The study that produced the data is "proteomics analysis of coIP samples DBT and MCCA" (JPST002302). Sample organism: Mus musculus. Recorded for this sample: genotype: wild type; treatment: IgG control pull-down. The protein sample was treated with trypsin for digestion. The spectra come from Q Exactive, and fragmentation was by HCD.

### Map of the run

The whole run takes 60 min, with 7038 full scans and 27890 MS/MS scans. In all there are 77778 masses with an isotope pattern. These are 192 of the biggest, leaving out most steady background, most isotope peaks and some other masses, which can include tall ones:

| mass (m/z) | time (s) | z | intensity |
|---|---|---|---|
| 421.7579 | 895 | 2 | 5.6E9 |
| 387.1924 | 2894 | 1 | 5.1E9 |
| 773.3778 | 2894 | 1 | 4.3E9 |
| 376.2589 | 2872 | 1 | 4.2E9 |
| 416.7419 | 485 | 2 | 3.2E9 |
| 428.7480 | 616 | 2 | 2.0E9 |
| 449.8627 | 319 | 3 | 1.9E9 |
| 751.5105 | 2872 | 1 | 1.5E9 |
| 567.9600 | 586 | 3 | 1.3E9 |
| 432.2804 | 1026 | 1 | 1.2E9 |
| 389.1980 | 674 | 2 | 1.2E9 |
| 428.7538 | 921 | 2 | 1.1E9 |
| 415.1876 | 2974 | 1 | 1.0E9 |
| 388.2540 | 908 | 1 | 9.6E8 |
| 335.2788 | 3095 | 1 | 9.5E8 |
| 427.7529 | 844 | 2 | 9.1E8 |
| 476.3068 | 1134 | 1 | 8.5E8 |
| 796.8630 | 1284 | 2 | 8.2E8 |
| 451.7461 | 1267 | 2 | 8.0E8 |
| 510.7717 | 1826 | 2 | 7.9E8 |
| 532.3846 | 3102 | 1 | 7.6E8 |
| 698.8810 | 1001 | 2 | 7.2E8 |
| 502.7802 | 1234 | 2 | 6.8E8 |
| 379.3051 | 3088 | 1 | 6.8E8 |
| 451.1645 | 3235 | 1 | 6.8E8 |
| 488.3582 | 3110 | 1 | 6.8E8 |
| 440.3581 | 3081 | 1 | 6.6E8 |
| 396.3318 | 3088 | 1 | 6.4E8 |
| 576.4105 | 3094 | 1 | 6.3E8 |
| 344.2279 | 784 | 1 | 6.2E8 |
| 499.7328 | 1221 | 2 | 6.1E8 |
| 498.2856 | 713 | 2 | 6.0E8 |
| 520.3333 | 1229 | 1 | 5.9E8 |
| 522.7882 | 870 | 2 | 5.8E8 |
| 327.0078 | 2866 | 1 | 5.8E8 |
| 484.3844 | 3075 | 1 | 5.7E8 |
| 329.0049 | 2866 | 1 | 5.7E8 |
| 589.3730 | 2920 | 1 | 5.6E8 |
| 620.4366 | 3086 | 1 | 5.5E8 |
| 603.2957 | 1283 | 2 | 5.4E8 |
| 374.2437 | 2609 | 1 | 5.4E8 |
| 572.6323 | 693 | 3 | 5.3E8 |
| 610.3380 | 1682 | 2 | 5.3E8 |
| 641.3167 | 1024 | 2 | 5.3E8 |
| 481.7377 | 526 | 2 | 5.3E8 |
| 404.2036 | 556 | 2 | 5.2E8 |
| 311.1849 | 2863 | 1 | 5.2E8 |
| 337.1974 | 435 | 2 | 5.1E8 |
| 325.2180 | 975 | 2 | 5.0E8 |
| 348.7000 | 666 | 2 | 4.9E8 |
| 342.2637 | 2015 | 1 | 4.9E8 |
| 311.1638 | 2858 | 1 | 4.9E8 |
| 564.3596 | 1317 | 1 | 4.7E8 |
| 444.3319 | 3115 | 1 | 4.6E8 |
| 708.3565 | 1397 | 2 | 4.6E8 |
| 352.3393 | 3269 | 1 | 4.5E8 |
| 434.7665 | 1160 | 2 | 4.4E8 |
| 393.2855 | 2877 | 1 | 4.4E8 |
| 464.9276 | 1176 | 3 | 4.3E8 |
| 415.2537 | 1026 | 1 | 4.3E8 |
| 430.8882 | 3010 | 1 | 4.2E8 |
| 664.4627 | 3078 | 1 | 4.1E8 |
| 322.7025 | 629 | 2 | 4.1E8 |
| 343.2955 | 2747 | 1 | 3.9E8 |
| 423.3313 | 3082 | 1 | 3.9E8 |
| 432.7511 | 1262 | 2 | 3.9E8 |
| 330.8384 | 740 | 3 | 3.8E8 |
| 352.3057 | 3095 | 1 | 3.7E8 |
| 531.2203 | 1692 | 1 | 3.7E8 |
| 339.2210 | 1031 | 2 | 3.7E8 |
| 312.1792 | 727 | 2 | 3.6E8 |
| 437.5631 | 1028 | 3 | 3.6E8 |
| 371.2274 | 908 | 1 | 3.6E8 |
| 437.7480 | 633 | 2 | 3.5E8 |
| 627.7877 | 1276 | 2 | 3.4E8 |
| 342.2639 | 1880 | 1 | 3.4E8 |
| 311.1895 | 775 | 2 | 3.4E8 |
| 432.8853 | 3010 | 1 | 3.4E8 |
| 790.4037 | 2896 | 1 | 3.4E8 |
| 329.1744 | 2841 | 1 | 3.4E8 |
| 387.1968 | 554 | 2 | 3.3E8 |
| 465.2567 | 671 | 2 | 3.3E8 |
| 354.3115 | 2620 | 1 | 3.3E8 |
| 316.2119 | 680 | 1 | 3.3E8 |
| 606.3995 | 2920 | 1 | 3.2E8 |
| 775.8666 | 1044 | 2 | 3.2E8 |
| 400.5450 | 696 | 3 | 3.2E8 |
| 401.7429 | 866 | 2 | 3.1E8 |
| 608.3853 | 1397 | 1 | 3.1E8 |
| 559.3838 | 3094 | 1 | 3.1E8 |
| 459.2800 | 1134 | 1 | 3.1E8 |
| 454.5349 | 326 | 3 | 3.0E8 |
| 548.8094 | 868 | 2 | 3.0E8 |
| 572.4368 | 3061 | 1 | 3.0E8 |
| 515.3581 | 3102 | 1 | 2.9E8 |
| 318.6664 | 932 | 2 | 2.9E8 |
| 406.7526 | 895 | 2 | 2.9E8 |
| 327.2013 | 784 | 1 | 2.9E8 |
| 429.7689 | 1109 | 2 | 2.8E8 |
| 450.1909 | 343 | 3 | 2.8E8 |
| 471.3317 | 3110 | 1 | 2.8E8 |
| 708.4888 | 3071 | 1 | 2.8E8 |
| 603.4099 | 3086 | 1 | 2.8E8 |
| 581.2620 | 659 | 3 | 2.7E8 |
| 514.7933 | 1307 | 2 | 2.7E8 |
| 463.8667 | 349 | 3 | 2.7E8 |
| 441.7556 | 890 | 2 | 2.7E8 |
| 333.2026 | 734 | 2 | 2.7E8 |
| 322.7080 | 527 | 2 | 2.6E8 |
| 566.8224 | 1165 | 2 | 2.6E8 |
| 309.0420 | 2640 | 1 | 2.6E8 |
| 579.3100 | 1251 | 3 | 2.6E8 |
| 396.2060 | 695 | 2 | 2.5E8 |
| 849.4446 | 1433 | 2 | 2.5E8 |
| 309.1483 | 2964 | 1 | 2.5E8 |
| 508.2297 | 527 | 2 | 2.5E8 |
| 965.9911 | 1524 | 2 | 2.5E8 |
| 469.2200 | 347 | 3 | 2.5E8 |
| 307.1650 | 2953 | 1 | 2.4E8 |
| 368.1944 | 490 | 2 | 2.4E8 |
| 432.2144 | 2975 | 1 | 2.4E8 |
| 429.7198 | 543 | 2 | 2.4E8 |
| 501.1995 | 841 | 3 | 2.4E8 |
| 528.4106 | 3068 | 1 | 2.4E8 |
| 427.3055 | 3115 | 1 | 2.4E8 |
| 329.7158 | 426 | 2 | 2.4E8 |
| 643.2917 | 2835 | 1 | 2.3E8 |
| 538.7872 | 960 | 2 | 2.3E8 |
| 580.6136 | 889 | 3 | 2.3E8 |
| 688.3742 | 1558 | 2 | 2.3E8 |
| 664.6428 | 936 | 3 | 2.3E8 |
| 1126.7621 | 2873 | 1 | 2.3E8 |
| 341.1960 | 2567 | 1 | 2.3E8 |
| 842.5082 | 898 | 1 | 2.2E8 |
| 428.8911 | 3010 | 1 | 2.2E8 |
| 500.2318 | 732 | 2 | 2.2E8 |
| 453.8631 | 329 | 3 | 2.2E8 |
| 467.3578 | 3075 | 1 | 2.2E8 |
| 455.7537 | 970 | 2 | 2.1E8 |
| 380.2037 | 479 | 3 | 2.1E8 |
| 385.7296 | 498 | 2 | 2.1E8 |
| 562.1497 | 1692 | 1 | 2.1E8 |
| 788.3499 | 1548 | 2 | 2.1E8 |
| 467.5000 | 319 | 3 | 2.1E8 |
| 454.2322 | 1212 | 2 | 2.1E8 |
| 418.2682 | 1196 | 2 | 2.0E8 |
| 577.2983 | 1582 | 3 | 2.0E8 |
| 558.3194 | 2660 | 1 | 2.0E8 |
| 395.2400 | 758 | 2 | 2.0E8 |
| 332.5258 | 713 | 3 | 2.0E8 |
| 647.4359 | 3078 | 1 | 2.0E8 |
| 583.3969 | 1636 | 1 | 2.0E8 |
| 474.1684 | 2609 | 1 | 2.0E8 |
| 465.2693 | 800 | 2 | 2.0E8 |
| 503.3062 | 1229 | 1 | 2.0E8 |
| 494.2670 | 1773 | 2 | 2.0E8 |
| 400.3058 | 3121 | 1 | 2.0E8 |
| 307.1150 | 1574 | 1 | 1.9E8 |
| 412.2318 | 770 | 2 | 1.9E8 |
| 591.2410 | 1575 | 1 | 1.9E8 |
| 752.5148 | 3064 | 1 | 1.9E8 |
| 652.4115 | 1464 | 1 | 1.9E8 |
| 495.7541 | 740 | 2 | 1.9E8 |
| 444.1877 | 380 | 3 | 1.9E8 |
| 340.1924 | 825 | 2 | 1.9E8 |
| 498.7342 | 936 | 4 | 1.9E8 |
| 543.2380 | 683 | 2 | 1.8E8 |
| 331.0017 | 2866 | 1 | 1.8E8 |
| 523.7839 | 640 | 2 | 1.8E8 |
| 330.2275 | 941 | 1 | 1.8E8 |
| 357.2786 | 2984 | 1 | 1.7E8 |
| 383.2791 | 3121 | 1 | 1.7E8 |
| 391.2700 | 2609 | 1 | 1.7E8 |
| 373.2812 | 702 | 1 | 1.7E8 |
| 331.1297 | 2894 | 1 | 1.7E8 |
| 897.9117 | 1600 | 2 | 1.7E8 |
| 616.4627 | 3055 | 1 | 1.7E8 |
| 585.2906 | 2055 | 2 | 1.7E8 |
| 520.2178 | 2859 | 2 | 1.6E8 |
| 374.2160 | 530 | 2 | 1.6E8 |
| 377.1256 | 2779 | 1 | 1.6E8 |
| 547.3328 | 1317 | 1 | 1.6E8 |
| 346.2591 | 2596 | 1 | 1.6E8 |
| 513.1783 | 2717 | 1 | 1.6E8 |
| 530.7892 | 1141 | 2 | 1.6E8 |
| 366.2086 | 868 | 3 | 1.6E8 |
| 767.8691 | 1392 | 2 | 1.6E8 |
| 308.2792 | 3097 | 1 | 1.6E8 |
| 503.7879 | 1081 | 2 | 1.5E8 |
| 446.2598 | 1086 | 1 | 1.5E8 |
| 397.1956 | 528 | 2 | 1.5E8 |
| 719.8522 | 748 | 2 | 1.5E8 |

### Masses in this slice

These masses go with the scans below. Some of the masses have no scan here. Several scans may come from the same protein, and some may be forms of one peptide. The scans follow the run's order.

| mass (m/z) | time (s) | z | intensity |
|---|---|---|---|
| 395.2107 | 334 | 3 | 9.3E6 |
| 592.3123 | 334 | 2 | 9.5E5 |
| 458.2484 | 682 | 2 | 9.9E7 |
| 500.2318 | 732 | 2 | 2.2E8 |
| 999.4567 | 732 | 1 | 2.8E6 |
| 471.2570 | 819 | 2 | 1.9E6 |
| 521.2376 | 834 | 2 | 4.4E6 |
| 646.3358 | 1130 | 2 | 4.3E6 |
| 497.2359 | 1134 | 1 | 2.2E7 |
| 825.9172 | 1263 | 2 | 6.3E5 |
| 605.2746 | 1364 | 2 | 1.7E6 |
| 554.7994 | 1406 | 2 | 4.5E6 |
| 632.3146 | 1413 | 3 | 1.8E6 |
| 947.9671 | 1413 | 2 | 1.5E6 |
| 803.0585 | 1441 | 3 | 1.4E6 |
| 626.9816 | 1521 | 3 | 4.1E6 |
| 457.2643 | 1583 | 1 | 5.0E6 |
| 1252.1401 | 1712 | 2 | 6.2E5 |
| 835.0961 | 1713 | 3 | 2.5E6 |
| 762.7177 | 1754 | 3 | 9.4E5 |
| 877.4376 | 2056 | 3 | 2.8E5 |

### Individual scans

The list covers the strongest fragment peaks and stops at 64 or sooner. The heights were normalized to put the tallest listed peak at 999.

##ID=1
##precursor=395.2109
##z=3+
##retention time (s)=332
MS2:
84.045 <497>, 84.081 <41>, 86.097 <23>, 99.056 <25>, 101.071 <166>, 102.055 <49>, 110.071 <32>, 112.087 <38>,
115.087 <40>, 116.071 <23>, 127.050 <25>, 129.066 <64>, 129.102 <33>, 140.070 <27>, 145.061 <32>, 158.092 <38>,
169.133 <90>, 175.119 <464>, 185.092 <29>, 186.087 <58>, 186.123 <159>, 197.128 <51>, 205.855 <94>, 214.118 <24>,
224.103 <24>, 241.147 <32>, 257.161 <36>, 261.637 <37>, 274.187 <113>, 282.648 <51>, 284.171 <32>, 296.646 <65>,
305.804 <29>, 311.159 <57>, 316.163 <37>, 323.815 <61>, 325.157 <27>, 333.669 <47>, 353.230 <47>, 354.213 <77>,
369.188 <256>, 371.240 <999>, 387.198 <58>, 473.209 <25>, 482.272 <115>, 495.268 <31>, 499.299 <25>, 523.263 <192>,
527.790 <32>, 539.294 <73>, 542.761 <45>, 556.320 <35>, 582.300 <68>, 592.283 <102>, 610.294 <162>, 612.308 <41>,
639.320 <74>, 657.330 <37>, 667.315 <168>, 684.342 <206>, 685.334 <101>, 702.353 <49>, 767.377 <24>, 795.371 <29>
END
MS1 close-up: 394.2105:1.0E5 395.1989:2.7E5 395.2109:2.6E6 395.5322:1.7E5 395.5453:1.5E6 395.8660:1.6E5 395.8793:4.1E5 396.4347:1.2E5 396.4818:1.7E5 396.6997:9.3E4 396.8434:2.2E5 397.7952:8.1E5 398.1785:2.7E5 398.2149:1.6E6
Top candidate: ETRPGSGQPVR
Confidence in the match: 99%
Alternatives: none found
Assigned peaks: 84.045 [E-H2O immonium] | 101.071 [Q immonium] | 102.055 [a1] | 112.087 [R-NH3 immonium] | 127.050 [GS-H2O internal] | 145.061 [GS internal] | 158.092 [y1-NH3] | 169.133 [PV-CO internal] | 175.119 [y1] | 186.087 [GQ internal] | 186.123 [y3++] | 197.128 [PV internal] | 257.161 [y2-NH3] | 274.187 [y2] | 353.230 [y3-H2O] | 354.213 [y3-NH3] | 369.188 [b3-H2O] | 371.240 [y3] | 387.198 [b3] | 482.272 [y4-NH3] | 499.299 [y4] | 523.263 [b5-H2O] | 527.790 [y10++] | 539.294 [y5-NH3] | 556.320 [y5] | 610.294 [b6-H2O] | 667.315 [b7-H2O] | 795.371 [b8-H2O]

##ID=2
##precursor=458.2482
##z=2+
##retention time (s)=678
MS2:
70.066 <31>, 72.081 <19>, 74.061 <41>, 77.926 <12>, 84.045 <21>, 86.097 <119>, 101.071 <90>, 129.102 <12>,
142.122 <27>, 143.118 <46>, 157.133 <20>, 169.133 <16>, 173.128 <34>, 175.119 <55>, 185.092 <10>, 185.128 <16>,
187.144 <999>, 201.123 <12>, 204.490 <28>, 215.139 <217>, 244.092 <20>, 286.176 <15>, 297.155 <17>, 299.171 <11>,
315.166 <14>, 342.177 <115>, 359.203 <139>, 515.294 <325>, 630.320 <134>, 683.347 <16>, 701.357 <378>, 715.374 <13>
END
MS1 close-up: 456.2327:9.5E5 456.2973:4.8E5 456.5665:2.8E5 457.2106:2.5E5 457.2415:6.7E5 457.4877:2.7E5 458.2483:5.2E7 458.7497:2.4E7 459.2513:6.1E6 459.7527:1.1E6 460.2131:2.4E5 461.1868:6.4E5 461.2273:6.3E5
Top candidate: TLADGVPSR
Confidence in the match: 99%
Alternatives: none found
Assigned peaks: 70.066 [P immonium] | 72.081 [V immonium] | 74.061 [a1] | 86.097 [L/I immonium] | 157.133 [LA-CO internal] | 175.119 [y1] | 185.092 [PS internal] | 185.128 [LA internal] | 187.144 [a2] | 215.139 [b2] | 244.092 [ADG internal] | 286.176 [b3] | 342.177 [y3-NH3] | 359.203 [y3] | 515.294 [y5] | 630.320 [y6] | 683.347 [y7-H2O] | 701.357 [y7]

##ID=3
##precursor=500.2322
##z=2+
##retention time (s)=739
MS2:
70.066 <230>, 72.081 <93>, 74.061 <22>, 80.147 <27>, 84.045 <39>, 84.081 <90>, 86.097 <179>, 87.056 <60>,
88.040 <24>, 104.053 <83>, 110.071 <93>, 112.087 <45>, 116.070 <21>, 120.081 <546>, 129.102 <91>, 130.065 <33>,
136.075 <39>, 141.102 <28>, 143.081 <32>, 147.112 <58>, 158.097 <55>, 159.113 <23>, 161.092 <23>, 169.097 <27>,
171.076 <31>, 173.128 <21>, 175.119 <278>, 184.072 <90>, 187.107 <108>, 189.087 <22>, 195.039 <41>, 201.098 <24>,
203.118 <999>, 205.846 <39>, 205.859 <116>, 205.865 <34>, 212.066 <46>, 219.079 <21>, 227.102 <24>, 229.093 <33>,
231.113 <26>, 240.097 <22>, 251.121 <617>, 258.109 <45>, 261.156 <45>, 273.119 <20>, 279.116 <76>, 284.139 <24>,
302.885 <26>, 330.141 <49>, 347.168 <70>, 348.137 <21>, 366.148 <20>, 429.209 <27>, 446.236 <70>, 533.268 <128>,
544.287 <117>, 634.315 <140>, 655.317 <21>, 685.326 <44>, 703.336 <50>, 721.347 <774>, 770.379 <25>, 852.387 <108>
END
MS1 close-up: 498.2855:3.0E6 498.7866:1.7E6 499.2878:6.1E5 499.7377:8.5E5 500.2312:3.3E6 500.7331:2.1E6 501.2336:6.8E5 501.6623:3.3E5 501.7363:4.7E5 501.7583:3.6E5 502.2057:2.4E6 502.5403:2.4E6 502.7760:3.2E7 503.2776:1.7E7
Top candidate: FMSTSVGDR
Confidence in the match: 99%
Alternatives: none found
Assigned peaks: 72.081 [V immonium] | 74.061 [T immonium] | 88.040 [D immonium] | 104.053 [M immonium] | 112.087 [R-NH3 immonium] | 120.081 [F immonium] | 159.113 [SV-CO internal] | 161.092 [ST-CO internal] | 169.097 [SV-H2O internal] | 171.076 [ST-H2O internal] | 175.119 [y1] | 187.107 [SV internal] | 189.087 [ST internal] | 219.079 [MS internal] | 251.121 [a2] | 273.119 [y2-NH3] | 279.116 [b2] | 330.141 [y3-NH3] | 347.168 [y3] | 348.137 [b3-H2O] | 366.148 [b3] | 429.209 [y4-NH3] | 446.236 [y4] | 533.268 [y5] | 634.315 [y6] | 703.336 [y7-H2O] | 721.347 [y7] | 852.387 [y8]

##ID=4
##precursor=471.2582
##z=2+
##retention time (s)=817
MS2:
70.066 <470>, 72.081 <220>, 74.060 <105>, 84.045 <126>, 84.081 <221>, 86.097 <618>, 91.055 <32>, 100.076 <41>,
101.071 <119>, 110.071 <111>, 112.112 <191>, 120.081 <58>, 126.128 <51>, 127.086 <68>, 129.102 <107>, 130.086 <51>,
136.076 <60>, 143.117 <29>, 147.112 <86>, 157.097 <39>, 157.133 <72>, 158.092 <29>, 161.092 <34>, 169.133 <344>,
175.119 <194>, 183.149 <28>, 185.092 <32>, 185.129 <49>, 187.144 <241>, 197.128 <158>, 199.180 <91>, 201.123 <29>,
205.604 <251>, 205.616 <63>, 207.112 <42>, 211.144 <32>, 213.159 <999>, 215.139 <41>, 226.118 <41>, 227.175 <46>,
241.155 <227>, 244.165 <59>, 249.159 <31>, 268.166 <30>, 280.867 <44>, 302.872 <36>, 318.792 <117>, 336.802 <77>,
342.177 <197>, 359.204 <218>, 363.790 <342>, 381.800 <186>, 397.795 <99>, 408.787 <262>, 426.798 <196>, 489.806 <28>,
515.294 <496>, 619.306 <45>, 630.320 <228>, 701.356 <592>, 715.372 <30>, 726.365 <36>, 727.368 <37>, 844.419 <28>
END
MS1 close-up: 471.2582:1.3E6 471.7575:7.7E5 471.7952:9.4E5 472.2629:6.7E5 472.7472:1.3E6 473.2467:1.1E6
Against scan 2, this peptide measures about 26.02 Da heavier. The peaks in common include scan 2's y1, y3, y5, y6 and y7. Shifted by that mass: scan 2's b2 to 241.155.
Top candidate: [+26.0157]-TLADGVPSR
Confidence in the match: 80%
Alternatives: none found
Assigned peaks: 70.066 [P immonium] | 72.081 [V immonium] | 74.060 [T immonium] | 86.097 [L/I immonium] | 100.076 [a1] | 129.102 [GV-CO internal] | 157.097 [GV internal] | 157.133 [LA-CO internal] | 158.092 [y1-NH3] | 169.133 [VP-CO internal] | 175.119 [y1] | 185.092 [PS internal] | 185.129 [LA internal] | 197.128 [VP internal] | 213.159 [a2] | 241.155 [b2] | 342.177 [y3-NH3] | 359.204 [y3] | 515.294 [y5] | 630.320 [y6] | 701.356 [y7]

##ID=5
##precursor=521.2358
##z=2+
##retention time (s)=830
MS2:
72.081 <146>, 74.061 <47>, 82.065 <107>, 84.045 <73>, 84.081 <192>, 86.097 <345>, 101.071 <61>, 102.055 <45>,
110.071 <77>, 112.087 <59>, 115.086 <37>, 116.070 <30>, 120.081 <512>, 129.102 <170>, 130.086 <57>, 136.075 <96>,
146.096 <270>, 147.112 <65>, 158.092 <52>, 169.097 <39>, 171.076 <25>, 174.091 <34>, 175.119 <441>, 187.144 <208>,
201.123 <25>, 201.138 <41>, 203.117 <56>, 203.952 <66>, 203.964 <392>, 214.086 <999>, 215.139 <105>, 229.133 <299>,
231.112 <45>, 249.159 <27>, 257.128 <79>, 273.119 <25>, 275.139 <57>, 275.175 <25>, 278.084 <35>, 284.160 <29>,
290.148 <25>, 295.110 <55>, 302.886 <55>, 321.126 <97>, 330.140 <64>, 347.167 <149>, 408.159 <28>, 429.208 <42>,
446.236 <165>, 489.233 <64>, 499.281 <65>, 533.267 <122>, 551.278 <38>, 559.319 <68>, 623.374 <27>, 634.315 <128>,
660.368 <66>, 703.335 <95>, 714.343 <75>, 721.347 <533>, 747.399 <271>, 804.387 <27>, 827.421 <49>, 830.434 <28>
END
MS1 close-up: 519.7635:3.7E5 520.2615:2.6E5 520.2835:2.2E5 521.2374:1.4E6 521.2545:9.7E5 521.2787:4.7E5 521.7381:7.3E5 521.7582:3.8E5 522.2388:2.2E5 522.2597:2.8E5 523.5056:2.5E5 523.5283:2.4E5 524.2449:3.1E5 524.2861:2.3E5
Against scan 3, the neutral mass is about 42.01 Da heavier. Shared peaks include that scan's y1, y3, y4, y5, y6 and y7. Moved by the same mass: scan 3's b2 to 321.126, b3 to 408.159.
Top candidate: [+26.0157]-FM[+15.9949]STSVGDR
Confidence in the match: 90%
Alternatives: none found
Assigned peaks: 72.081 [V immonium] | 74.061 [T immonium] | 112.087 [R-NH3 immonium] | 120.081 [F immonium] | 146.096 [a1] | 158.092 [y1-NH3] | 174.091 [b1] | 175.119 [y1] | 257.128 [b2-CH4SO] | 273.119 [y2-NH3] | 290.148 [y2] | 321.126 [b2] | 330.140 [y3-NH3] | 347.167 [y3] | 408.159 [b3] | 429.208 [y4-NH3] | 446.236 [y4] | 533.267 [y5] | 634.315 [y6] | 703.335 [y7-H2O] | 721.347 [y7] | 804.387 [y8-CH4SO]

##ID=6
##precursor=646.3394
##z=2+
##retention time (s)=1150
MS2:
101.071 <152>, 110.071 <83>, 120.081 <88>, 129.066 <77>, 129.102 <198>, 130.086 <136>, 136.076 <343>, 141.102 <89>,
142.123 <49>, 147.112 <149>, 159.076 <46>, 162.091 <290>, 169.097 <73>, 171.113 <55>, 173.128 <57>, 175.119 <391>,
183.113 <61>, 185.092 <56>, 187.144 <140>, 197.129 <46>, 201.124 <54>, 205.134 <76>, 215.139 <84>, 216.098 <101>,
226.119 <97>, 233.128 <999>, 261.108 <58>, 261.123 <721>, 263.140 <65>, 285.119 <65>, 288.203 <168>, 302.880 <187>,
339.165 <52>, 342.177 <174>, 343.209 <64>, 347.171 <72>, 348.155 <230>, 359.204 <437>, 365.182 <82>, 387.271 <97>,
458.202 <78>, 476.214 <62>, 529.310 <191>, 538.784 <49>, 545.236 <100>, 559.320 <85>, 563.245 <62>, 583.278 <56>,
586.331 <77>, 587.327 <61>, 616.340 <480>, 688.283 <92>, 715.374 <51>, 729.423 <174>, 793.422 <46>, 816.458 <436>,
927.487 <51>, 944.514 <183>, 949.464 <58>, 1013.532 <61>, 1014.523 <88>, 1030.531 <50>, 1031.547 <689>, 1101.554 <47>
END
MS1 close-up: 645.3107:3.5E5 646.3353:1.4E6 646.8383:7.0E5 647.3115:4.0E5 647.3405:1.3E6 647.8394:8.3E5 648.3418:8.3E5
Top candidate: [+26.0157]-YASQSISGIPSR
Confidence in the match: 80%
Alternatives: none found
Assigned peaks: 101.071 [Q immonium] | 136.076 [Y immonium] | 159.076 [AS internal] | 162.091 [a1] | 171.113 [GI internal] | 173.128 [SI-CO internal] | 175.119 [y1] | 183.113 [SI-H2O internal] | 185.092 [PS internal] | 201.124 [SI internal] | 216.098 [SQ internal] | 233.128 [a2] | 261.123 [b2] | 342.177 [y3-NH3] | 348.155 [b3] | 359.204 [y3] | 458.202 [b4-H2O] | 476.214 [b4] | 529.310 [y5] | 545.236 [b5-H2O] | 563.245 [b5] | 616.340 [y6] | 729.423 [y7] | 816.458 [y8] | 927.487 [y9-NH3] | 944.514 [y9] | 1013.532 [y10-H2O] | 1014.523 [y10-NH3] | 1031.547 [y10]

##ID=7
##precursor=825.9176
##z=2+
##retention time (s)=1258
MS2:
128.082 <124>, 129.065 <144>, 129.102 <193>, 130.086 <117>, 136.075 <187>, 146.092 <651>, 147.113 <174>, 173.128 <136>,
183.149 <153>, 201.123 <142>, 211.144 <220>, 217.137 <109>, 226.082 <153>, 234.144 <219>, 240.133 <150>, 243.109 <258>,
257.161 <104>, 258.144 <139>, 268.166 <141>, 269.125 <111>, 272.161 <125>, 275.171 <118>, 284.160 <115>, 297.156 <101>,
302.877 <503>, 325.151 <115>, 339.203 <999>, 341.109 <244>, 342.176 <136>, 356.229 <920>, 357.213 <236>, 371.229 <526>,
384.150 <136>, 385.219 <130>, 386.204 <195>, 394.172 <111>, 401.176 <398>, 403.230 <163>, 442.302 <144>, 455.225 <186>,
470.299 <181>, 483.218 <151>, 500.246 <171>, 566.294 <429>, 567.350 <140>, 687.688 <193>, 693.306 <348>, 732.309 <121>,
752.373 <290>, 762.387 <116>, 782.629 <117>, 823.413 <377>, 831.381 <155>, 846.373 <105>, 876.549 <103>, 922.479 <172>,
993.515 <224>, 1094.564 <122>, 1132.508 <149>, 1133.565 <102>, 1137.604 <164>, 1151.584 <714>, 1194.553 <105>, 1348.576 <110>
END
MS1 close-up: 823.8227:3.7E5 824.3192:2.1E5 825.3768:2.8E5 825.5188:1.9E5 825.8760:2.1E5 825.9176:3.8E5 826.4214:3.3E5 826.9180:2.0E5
Top candidate: ASQNVGTAVAWYQQK
Confidence in the match: 99%
Alternatives: none found
Assigned peaks: 129.102 [y1-H2O] | 130.086 [y1-NH3] | 136.075 [Y immonium] | 147.113 [y1] | 257.161 [y2-H2O] | 258.144 [y2-NH3] | 269.125 [b3-H2O] | 272.161 [TAV internal] | 275.171 [y2] | 342.176 [QNV internal] | 384.150 [b4-NH3] | 385.219 [y3-H2O] | 386.204 [y3-NH3] | 401.176 [b4] | 403.230 [y3] | 483.218 [b5-NH3] | 500.246 [b5] | 566.294 [y4] | 752.373 [y5] | 823.413 [y6] | 922.479 [y7] | 993.515 [y8] | 1094.564 [y9] | 1133.565 [y10-H2O] | 1151.584 [y10]

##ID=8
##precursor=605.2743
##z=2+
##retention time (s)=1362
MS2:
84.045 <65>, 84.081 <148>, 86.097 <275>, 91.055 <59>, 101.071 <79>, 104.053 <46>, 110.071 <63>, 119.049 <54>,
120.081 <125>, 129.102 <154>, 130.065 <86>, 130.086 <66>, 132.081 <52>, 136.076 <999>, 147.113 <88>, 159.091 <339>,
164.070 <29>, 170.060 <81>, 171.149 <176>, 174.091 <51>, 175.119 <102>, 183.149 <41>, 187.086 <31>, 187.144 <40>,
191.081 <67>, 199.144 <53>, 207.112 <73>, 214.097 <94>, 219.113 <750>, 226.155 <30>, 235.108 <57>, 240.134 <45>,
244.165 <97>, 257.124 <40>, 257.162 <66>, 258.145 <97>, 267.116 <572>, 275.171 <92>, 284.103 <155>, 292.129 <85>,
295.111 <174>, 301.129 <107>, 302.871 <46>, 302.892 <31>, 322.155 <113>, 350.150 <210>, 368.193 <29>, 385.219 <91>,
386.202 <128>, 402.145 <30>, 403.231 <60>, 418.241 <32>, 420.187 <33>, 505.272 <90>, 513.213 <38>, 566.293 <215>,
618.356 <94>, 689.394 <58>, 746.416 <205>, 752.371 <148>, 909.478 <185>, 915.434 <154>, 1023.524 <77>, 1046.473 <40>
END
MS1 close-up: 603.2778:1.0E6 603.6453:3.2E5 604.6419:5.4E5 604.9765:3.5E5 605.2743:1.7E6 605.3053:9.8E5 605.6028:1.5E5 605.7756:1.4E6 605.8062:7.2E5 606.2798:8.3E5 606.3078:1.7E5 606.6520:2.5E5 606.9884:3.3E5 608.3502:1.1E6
Top candidate: YMYWYQQK
Confidence in the match: 99%
Alternatives: none found
Assigned peaks: 84.045 [Q-NH3 immonium] | 84.081 [K-NH3 immonium] | 101.071 [Q immonium] | 104.053 [M immonium] | 129.102 [y1-H2O] | 130.086 [y1-NH3] | 136.076 [Y immonium] | 147.113 [y1] | 159.091 [W immonium] | 257.124 [QQ internal] | 257.162 [y2-H2O] | 258.145 [y2-NH3] | 267.116 [a2] | 275.171 [y2] | 292.129 [YQ internal] | 295.111 [b2] | 322.155 [YW-CO internal] | 350.150 [YW internal] | 385.219 [y3-H2O] | 386.202 [y3-NH3] | 403.231 [y3] | 420.187 [YQQ internal] | 513.213 [YWY internal] | 566.293 [y4] | 752.371 [y5] | 915.434 [y6] | 1046.473 [y7]

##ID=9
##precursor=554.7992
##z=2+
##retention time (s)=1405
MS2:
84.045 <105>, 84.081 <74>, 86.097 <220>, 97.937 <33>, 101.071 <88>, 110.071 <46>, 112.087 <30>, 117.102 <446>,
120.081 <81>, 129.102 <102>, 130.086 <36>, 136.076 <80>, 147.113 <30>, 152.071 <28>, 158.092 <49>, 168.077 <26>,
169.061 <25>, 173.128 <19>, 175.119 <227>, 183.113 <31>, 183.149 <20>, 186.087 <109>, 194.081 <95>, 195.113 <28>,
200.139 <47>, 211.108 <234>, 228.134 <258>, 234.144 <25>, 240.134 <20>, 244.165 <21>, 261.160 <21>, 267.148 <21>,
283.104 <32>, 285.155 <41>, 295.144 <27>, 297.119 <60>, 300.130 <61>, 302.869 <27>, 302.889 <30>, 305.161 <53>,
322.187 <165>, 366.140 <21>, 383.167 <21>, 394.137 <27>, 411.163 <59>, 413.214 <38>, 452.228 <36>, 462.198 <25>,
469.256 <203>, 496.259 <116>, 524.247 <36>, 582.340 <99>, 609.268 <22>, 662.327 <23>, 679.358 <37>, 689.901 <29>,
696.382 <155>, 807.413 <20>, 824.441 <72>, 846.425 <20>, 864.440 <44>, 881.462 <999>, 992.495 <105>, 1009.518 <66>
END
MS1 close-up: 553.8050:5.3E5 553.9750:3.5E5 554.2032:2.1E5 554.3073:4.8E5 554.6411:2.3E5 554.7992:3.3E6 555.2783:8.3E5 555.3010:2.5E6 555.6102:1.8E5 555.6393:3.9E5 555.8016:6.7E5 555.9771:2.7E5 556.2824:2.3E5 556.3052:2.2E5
Top candidate: VQGQNLFFR
Confidence in the match: 99%
Alternatives: none found
Assigned peaks: 84.045 [Q-NH3 immonium] | 86.097 [L/I immonium] | 101.071 [Q immonium] | 112.087 [R-NH3 immonium] | 120.081 [F immonium] | 158.092 [y1-NH3] | 175.119 [y1] | 186.087 [QG internal] | 200.139 [a2] | 211.108 [b2-NH3] | 228.134 [b2] | 261.160 [LF internal] | 267.148 [b3-H2O] | 285.155 [b3] | 295.144 [FF internal] | 300.130 [GQN internal] | 305.161 [y2-NH3] | 322.187 [y2] | 413.214 [b4] | 452.228 [y3-NH3] | 469.256 [y3] | 582.340 [y4] | 679.358 [y5-NH3] | 696.382 [y5] | 807.413 [y6-NH3] | 824.441 [y6] | 864.440 [y7-NH3] | 881.462 [y7] | 992.495 [y8-NH3] | 1009.518 [y8]

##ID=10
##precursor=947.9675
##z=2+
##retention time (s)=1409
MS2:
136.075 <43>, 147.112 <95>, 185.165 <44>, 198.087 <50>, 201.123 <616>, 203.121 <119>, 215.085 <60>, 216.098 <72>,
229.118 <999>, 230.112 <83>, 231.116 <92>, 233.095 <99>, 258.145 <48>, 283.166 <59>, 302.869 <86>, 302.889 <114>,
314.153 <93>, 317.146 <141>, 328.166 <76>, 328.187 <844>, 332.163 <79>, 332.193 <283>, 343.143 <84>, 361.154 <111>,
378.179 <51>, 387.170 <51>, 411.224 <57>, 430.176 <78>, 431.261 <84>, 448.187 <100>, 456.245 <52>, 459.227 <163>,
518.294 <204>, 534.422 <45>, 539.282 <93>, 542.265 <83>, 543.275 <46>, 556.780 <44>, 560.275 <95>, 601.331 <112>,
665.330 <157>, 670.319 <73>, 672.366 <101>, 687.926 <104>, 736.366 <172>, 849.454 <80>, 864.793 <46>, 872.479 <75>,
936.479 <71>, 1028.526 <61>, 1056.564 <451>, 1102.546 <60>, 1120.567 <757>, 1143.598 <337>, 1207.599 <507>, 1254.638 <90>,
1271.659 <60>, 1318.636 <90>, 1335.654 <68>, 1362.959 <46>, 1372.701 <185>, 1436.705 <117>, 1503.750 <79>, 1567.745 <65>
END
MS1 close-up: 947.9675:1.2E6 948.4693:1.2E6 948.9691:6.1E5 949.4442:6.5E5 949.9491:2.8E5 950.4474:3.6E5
Top candidate: DIVMTQSPSSLAM[+15.9949]SVGQK
Confidence in the match: 99%
Alternatives: none found
Assigned peaks: 147.112 [y1] | 198.087 [QS-H2O internal] | 201.123 [a2] | 203.121 [VM-CO internal] | 215.085 [MT-H2O internal] | 216.098 [QS internal] | 229.118 [b2] | 230.112 [TQ internal] | 231.116 [VM internal] | 233.095 [MT internal] | 258.145 [y2-NH3] | 314.153 [VMT-H2O internal] | 317.146 [TQS internal] | 328.187 [b3] | 332.163 [VMT internal] | 332.193 [y3] | 343.143 [MTQ-H2O internal] | 361.154 [MTQ internal] | 431.261 [y4] | 448.187 [MTQS internal] | 456.245 [PSSLA internal] | 459.227 [b4] | 518.294 [y5] | 542.265 [b5-H2O] | 560.275 [b5] | 601.331 [y6-CH4SO] | 665.330 [y6] | 670.319 [b6-H2O] | 672.366 [y7-CH4SO] | 736.366 [y7] | 849.454 [y8] | 872.479 [y9-CH4SO] | 936.479 [y9] | 1056.564 [y11-CH4SO] | 1102.546 [y11-H2O] | 1120.567 [y11] | 1143.598 [y12-CH4SO] | 1207.599 [y12] | 1271.659 [y13-CH4SO] | 1318.636 [y13-NH3] | 1335.654 [y13] | 1372.701 [y14-CH4SO] | 1436.705 [y14] | 1503.750 [y15-CH4SO] | 1567.745 [y15]

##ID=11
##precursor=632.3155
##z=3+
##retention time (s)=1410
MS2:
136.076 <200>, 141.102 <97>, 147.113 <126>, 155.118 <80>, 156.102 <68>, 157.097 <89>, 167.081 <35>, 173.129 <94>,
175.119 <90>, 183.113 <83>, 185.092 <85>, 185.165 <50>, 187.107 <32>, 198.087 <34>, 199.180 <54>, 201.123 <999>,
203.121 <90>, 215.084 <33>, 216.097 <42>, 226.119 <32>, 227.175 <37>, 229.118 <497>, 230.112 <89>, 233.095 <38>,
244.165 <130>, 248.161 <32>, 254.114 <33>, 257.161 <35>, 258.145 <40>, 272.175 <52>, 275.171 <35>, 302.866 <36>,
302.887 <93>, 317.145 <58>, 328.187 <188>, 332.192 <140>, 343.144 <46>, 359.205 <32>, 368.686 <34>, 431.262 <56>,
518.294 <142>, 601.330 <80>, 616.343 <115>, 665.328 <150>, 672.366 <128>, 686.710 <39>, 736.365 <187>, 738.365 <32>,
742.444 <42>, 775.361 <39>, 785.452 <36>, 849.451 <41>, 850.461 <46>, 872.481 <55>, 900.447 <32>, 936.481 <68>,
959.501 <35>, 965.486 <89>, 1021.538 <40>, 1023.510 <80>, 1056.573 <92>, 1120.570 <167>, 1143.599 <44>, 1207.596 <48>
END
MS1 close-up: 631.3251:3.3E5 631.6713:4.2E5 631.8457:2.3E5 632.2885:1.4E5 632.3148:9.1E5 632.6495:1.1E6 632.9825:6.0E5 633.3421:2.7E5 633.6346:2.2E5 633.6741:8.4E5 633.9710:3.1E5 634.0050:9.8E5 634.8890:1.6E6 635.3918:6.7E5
Same neutral mass as scan 10, at another charge and at about the same time. Shared peaks include scan 10's y4, y5, y6, y7, y8, y9, y11 and y12.
Top candidate: DIVMTQSPSSLAM[+15.9949]SVGQK
Confidence in the match: 99%
Alternatives: none found
Assigned peaks: 147.113 [y1] | 157.097 [VG internal] | 167.081 [SP-H2O internal] | 185.092 [SP internal] | 187.107 [SV internal] | 198.087 [QS-H2O internal] | 201.123 [a2] | 215.084 [MT-H2O internal] | 216.097 [QS internal] | 229.118 [b2] | 230.112 [TQ internal] | 233.095 [MT internal] | 257.161 [y2-H2O] | 258.145 [y2-NH3] | 275.171 [y2] | 317.145 [TQS internal] | 328.187 [b3] | 332.192 [y3] | 368.686 [y7++] | 431.262 [y4] | 518.294 [y5] | 601.330 [y6-CH4SO] | 665.328 [y6] | 672.366 [y7-CH4SO] | 736.365 [y7] | 775.361 [b7] | 785.452 [y8-CH4SO] | 849.451 [y8] | 872.481 [y9-CH4SO] | 936.481 [y9] | 1023.510 [y10] | 1056.573 [y11-CH4SO] | 1120.570 [y11] | 1143.599 [y12-CH4SO] | 1207.596 [y12]

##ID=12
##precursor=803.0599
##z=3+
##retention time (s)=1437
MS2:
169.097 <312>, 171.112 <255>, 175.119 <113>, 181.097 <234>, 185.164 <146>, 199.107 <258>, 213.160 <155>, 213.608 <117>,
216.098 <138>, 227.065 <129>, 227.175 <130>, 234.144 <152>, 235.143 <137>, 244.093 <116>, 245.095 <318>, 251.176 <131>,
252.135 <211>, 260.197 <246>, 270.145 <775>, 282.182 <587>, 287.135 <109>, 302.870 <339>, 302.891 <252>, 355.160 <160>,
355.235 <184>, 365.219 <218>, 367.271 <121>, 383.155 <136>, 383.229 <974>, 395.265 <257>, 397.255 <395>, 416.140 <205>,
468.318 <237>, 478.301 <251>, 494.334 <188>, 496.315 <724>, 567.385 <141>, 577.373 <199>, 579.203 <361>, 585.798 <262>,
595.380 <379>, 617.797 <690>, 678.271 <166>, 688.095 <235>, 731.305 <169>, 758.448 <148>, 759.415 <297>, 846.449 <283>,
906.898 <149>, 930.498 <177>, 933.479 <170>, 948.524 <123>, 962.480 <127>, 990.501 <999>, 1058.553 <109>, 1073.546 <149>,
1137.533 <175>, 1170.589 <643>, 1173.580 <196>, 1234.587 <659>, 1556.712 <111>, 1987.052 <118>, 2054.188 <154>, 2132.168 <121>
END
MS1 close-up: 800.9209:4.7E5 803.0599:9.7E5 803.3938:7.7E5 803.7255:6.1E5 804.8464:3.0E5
Top candidate: TPALIVYGDQDPM[+15.9949]GSSSFQHLK
Confidence in the match: 98%
Alternatives: none found
Assigned peaks: 169.097 [PA internal] | 171.112 [a2] | 181.097 [b2-H2O] | 185.164 [IV-CO internal] | 199.107 [b2] | 213.160 [IV internal] | 216.098 [DQ-CO internal] | 227.175 [LI internal] | 244.093 [DQ internal] | 245.095 [PM[+15.9949] internal] | 252.135 [b3-H2O] | 260.197 [y2] | 270.145 [b3] | 282.182 [PAL internal] | 355.235 [a4] | 365.219 [b4-H2O] | 383.229 [b4] | 395.265 [PALI internal] | 397.255 [y3] | 416.140 [GDQD internal] | 468.318 [a5] | 478.301 [b5-H2O] | 494.334 [PALIV internal] | 496.315 [b5] | 567.385 [a6] | 577.373 [b6-H2O] | 585.798 [y11-CH4SO++] | 595.380 [b6] | 617.797 [y11++] | 758.448 [b7] | 759.415 [y6] | 846.449 [y7] | 906.898 [y16++] | 930.498 [b9] | 933.479 [y8] | 990.501 [y9] | 1058.553 [b10] | 1137.533 [y10] | 1170.589 [y11-CH4SO] | 1173.580 [b11] | 1234.587 [y11]

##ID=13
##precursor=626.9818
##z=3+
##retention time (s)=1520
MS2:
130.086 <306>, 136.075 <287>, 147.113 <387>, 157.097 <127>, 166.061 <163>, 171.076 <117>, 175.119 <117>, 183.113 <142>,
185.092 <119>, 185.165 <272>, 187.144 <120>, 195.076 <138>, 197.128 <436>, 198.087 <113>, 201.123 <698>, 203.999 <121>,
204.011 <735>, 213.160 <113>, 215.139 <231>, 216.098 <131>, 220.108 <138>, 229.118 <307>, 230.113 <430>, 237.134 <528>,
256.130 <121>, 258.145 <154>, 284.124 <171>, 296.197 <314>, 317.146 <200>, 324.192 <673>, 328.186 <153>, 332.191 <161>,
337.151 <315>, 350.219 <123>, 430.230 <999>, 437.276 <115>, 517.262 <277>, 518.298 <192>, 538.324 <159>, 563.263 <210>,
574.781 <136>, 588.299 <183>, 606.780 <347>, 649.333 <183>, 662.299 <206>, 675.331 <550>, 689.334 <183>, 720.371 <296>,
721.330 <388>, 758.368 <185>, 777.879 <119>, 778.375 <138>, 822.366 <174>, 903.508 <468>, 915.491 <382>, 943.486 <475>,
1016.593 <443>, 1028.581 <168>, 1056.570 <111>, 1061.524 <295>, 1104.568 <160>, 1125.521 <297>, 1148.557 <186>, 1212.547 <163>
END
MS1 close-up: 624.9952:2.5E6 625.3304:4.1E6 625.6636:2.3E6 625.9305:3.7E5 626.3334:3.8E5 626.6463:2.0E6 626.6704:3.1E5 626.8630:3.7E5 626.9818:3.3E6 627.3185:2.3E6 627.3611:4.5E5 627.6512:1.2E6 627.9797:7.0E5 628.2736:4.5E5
Against scan 10, the neutral mass is about 16.00 Da lighter. Shared peaks include that scan's b2, b3, y1, y3 and y5. Moved by the same mass: scan 10's y6 to 649.333, y7 to 720.371, y11 to 1104.568.
Top candidate: DIVMTQSPSSLAMSVGQK
Confidence in the match: 90%
Alternatives: none found
Assigned peaks: 130.086 [y1-NH3] | 147.113 [y1] | 201.123 [a2] | 229.118 [b2] | 258.145 [y2-NH3] | 328.186 [b3] | 332.191 [y3] | 518.298 [y5] | 649.333 [y6] | 720.371 [y7] | 1104.568 [y11]

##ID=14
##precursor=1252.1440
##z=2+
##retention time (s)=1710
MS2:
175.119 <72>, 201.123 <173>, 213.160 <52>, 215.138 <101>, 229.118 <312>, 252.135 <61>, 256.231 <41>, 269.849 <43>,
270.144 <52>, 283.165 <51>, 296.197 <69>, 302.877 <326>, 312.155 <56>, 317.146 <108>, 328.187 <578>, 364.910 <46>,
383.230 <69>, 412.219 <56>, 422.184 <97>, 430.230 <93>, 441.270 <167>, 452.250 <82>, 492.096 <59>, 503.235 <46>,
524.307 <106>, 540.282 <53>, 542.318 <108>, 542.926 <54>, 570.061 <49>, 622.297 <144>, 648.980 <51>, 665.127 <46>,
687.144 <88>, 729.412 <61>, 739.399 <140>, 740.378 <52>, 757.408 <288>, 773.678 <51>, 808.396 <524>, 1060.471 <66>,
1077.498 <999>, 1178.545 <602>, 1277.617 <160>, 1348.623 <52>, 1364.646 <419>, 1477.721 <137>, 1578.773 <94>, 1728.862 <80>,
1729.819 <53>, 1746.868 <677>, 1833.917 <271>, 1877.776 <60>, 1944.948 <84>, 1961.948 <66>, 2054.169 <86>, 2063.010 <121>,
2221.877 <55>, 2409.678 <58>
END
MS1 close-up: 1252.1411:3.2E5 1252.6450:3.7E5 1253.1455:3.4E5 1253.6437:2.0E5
Top candidate: DIVLTQSPATLSVTPGDSVSLSC[+57.0215]R
Confidence in the match: 99%
Alternatives: none found
Assigned peaks: 175.119 [y1] | 201.123 [a2] | 213.160 [IV internal] | 215.138 [LT internal] | 229.118 [b2] | 252.135 [PAT-H2O internal] | 270.144 [PAT internal] | 317.146 [TQS internal] | 328.187 [b3] | 383.230 [PATL internal] | 422.184 [y3] | 430.230 [LTQS internal] | 441.270 [b4] | 524.307 [b5-H2O] | 542.318 [b5] | 622.297 [y5] | 729.412 [a7] | 739.399 [b7-H2O] | 740.378 [b7-NH3] | 757.408 [b7] | 808.396 [y7] | 1060.471 [y10-NH3] | 1077.498 [y10] | 1178.545 [y11] | 1277.617 [y12] | 1364.646 [y13] | 1477.721 [y14] | 1578.773 [y15] | 1728.862 [y17-H2O] | 1746.868 [y17] | 1944.948 [y19-NH3] | 1961.948 [y19] | 2063.010 [y20]

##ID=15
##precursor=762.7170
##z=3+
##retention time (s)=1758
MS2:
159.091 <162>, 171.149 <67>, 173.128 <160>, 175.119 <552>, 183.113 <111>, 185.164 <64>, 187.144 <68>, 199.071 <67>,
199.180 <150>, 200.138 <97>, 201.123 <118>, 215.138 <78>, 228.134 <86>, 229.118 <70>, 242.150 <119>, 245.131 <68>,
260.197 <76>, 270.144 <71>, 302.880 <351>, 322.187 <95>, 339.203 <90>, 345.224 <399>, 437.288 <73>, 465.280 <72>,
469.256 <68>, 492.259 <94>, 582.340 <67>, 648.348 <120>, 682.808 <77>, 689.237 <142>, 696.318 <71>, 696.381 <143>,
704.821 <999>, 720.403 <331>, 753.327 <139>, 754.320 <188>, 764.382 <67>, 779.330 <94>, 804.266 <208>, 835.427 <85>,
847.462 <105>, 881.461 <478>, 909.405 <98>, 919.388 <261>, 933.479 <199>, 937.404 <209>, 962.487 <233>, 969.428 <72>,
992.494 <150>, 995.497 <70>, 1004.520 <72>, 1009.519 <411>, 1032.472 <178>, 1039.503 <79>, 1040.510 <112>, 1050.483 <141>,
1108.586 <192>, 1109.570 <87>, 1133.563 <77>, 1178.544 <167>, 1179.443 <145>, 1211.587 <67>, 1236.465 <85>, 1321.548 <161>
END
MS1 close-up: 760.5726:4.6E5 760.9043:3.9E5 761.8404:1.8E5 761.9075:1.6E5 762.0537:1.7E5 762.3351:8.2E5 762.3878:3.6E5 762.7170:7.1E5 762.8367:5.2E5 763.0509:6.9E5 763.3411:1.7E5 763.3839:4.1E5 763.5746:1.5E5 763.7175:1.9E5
Relative to scan 9, the neutral mass is about 1177.55 Da heavier. Shared peaks include that scan's y1, y2, y3, y4, y5, y7 and y8.
Top candidate: [+42.0106]-AGVDQHEGTIQVQGQNLFFR
Confidence in the match: 99%
Alternatives: none found
Assigned peaks: 175.119 [y1] | 242.150 [a3] | 270.144 [b3] | 322.187 [y2] | 469.256 [y3] | 582.340 [y4] | 696.381 [y5] | 779.330 [b7] | 881.461 [y7] | 909.405 [a9] | 919.388 [b9-H2O] | 937.404 [b9] | 992.494 [y8-NH3] | 1009.519 [y8] | 1032.472 [b10-H2O] | 1050.483 [b10] | 1108.586 [y9] | 1178.544 [b11]

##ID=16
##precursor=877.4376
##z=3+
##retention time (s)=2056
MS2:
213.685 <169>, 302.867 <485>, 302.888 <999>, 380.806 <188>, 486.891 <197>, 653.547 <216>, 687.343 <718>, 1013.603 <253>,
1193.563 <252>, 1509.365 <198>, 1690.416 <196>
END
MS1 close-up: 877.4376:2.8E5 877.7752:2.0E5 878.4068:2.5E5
Top candidate: no reliable match

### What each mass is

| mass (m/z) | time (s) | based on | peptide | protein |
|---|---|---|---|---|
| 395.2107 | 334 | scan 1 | ETRPGSGQPVR | Abhd14b |
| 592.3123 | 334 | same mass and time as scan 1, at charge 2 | ETRPGSGQPVR | Abhd14b |
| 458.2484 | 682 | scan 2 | TLADGVPSR | Igk |
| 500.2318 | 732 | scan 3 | FMSTSVGDR | Igkv6-13 |
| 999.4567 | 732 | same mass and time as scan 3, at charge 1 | FMSTSVGDR | Igkv6-13 |
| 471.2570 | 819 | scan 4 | [+26.0157]-TLADGVPSR (uncertain) | Igk, if the peptide is right |
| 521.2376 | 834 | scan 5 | [+26.0157]-FM[+15.9949]STSVGDR | Igkv6-13 |
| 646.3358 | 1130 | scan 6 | [+26.0157]-YASQSISGIPSR (uncertain) | Igkv5-43, if the peptide is right |
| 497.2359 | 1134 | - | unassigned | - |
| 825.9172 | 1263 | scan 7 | ASQNVGTAVAWYQQK | Igkv6-13 |
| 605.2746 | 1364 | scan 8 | YMYWYQQK | Ig-like domain-containing protein (I6L9E2) |
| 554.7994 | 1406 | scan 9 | VQGQNLFFR | Abhd14b |
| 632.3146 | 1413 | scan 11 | DIVMTQSPSSLAM[+15.9949]SVGQK | Igkv8-24 |
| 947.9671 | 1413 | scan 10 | DIVMTQSPSSLAM[+15.9949]SVGQK | Igkv8-24 |
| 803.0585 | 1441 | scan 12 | TPALIVYGDQDPM[+15.9949]GSSSFQHLK | Abhd14b |
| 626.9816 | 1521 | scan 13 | DIVMTQSPSSLAMSVGQK | Igkv8-24 |
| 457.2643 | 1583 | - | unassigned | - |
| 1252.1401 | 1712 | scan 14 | DIVLTQSPATLSVTPGDSVSLSC[+57.0215]R | Igkv5-43 |
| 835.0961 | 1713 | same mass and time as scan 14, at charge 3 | DIVLTQSPATLSVTPGDSVSLSC[+57.0215]R | Igkv5-43 |
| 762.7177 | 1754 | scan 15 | [+42.0106]-AGVDQHEGTIQVQGQNLFFR | Abhd14b |
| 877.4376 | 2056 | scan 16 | unassigned | - |

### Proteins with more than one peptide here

- Scans 1, 9, 12 and 15: 4 peptides of Putative protein-lysine deacylase ABHD14B (Abhd14b, Q8VCR7). These scans cover residues 2-32 and 152-173 of its 210 residues.
- Scans 3, 5 and 7: 2 peptides of Immunoglobulin kappa variable 6-13 (Igkv6-13, A0A0G2JGY3). These scans cover residues 34-42 and 49-63 of its 119 residues.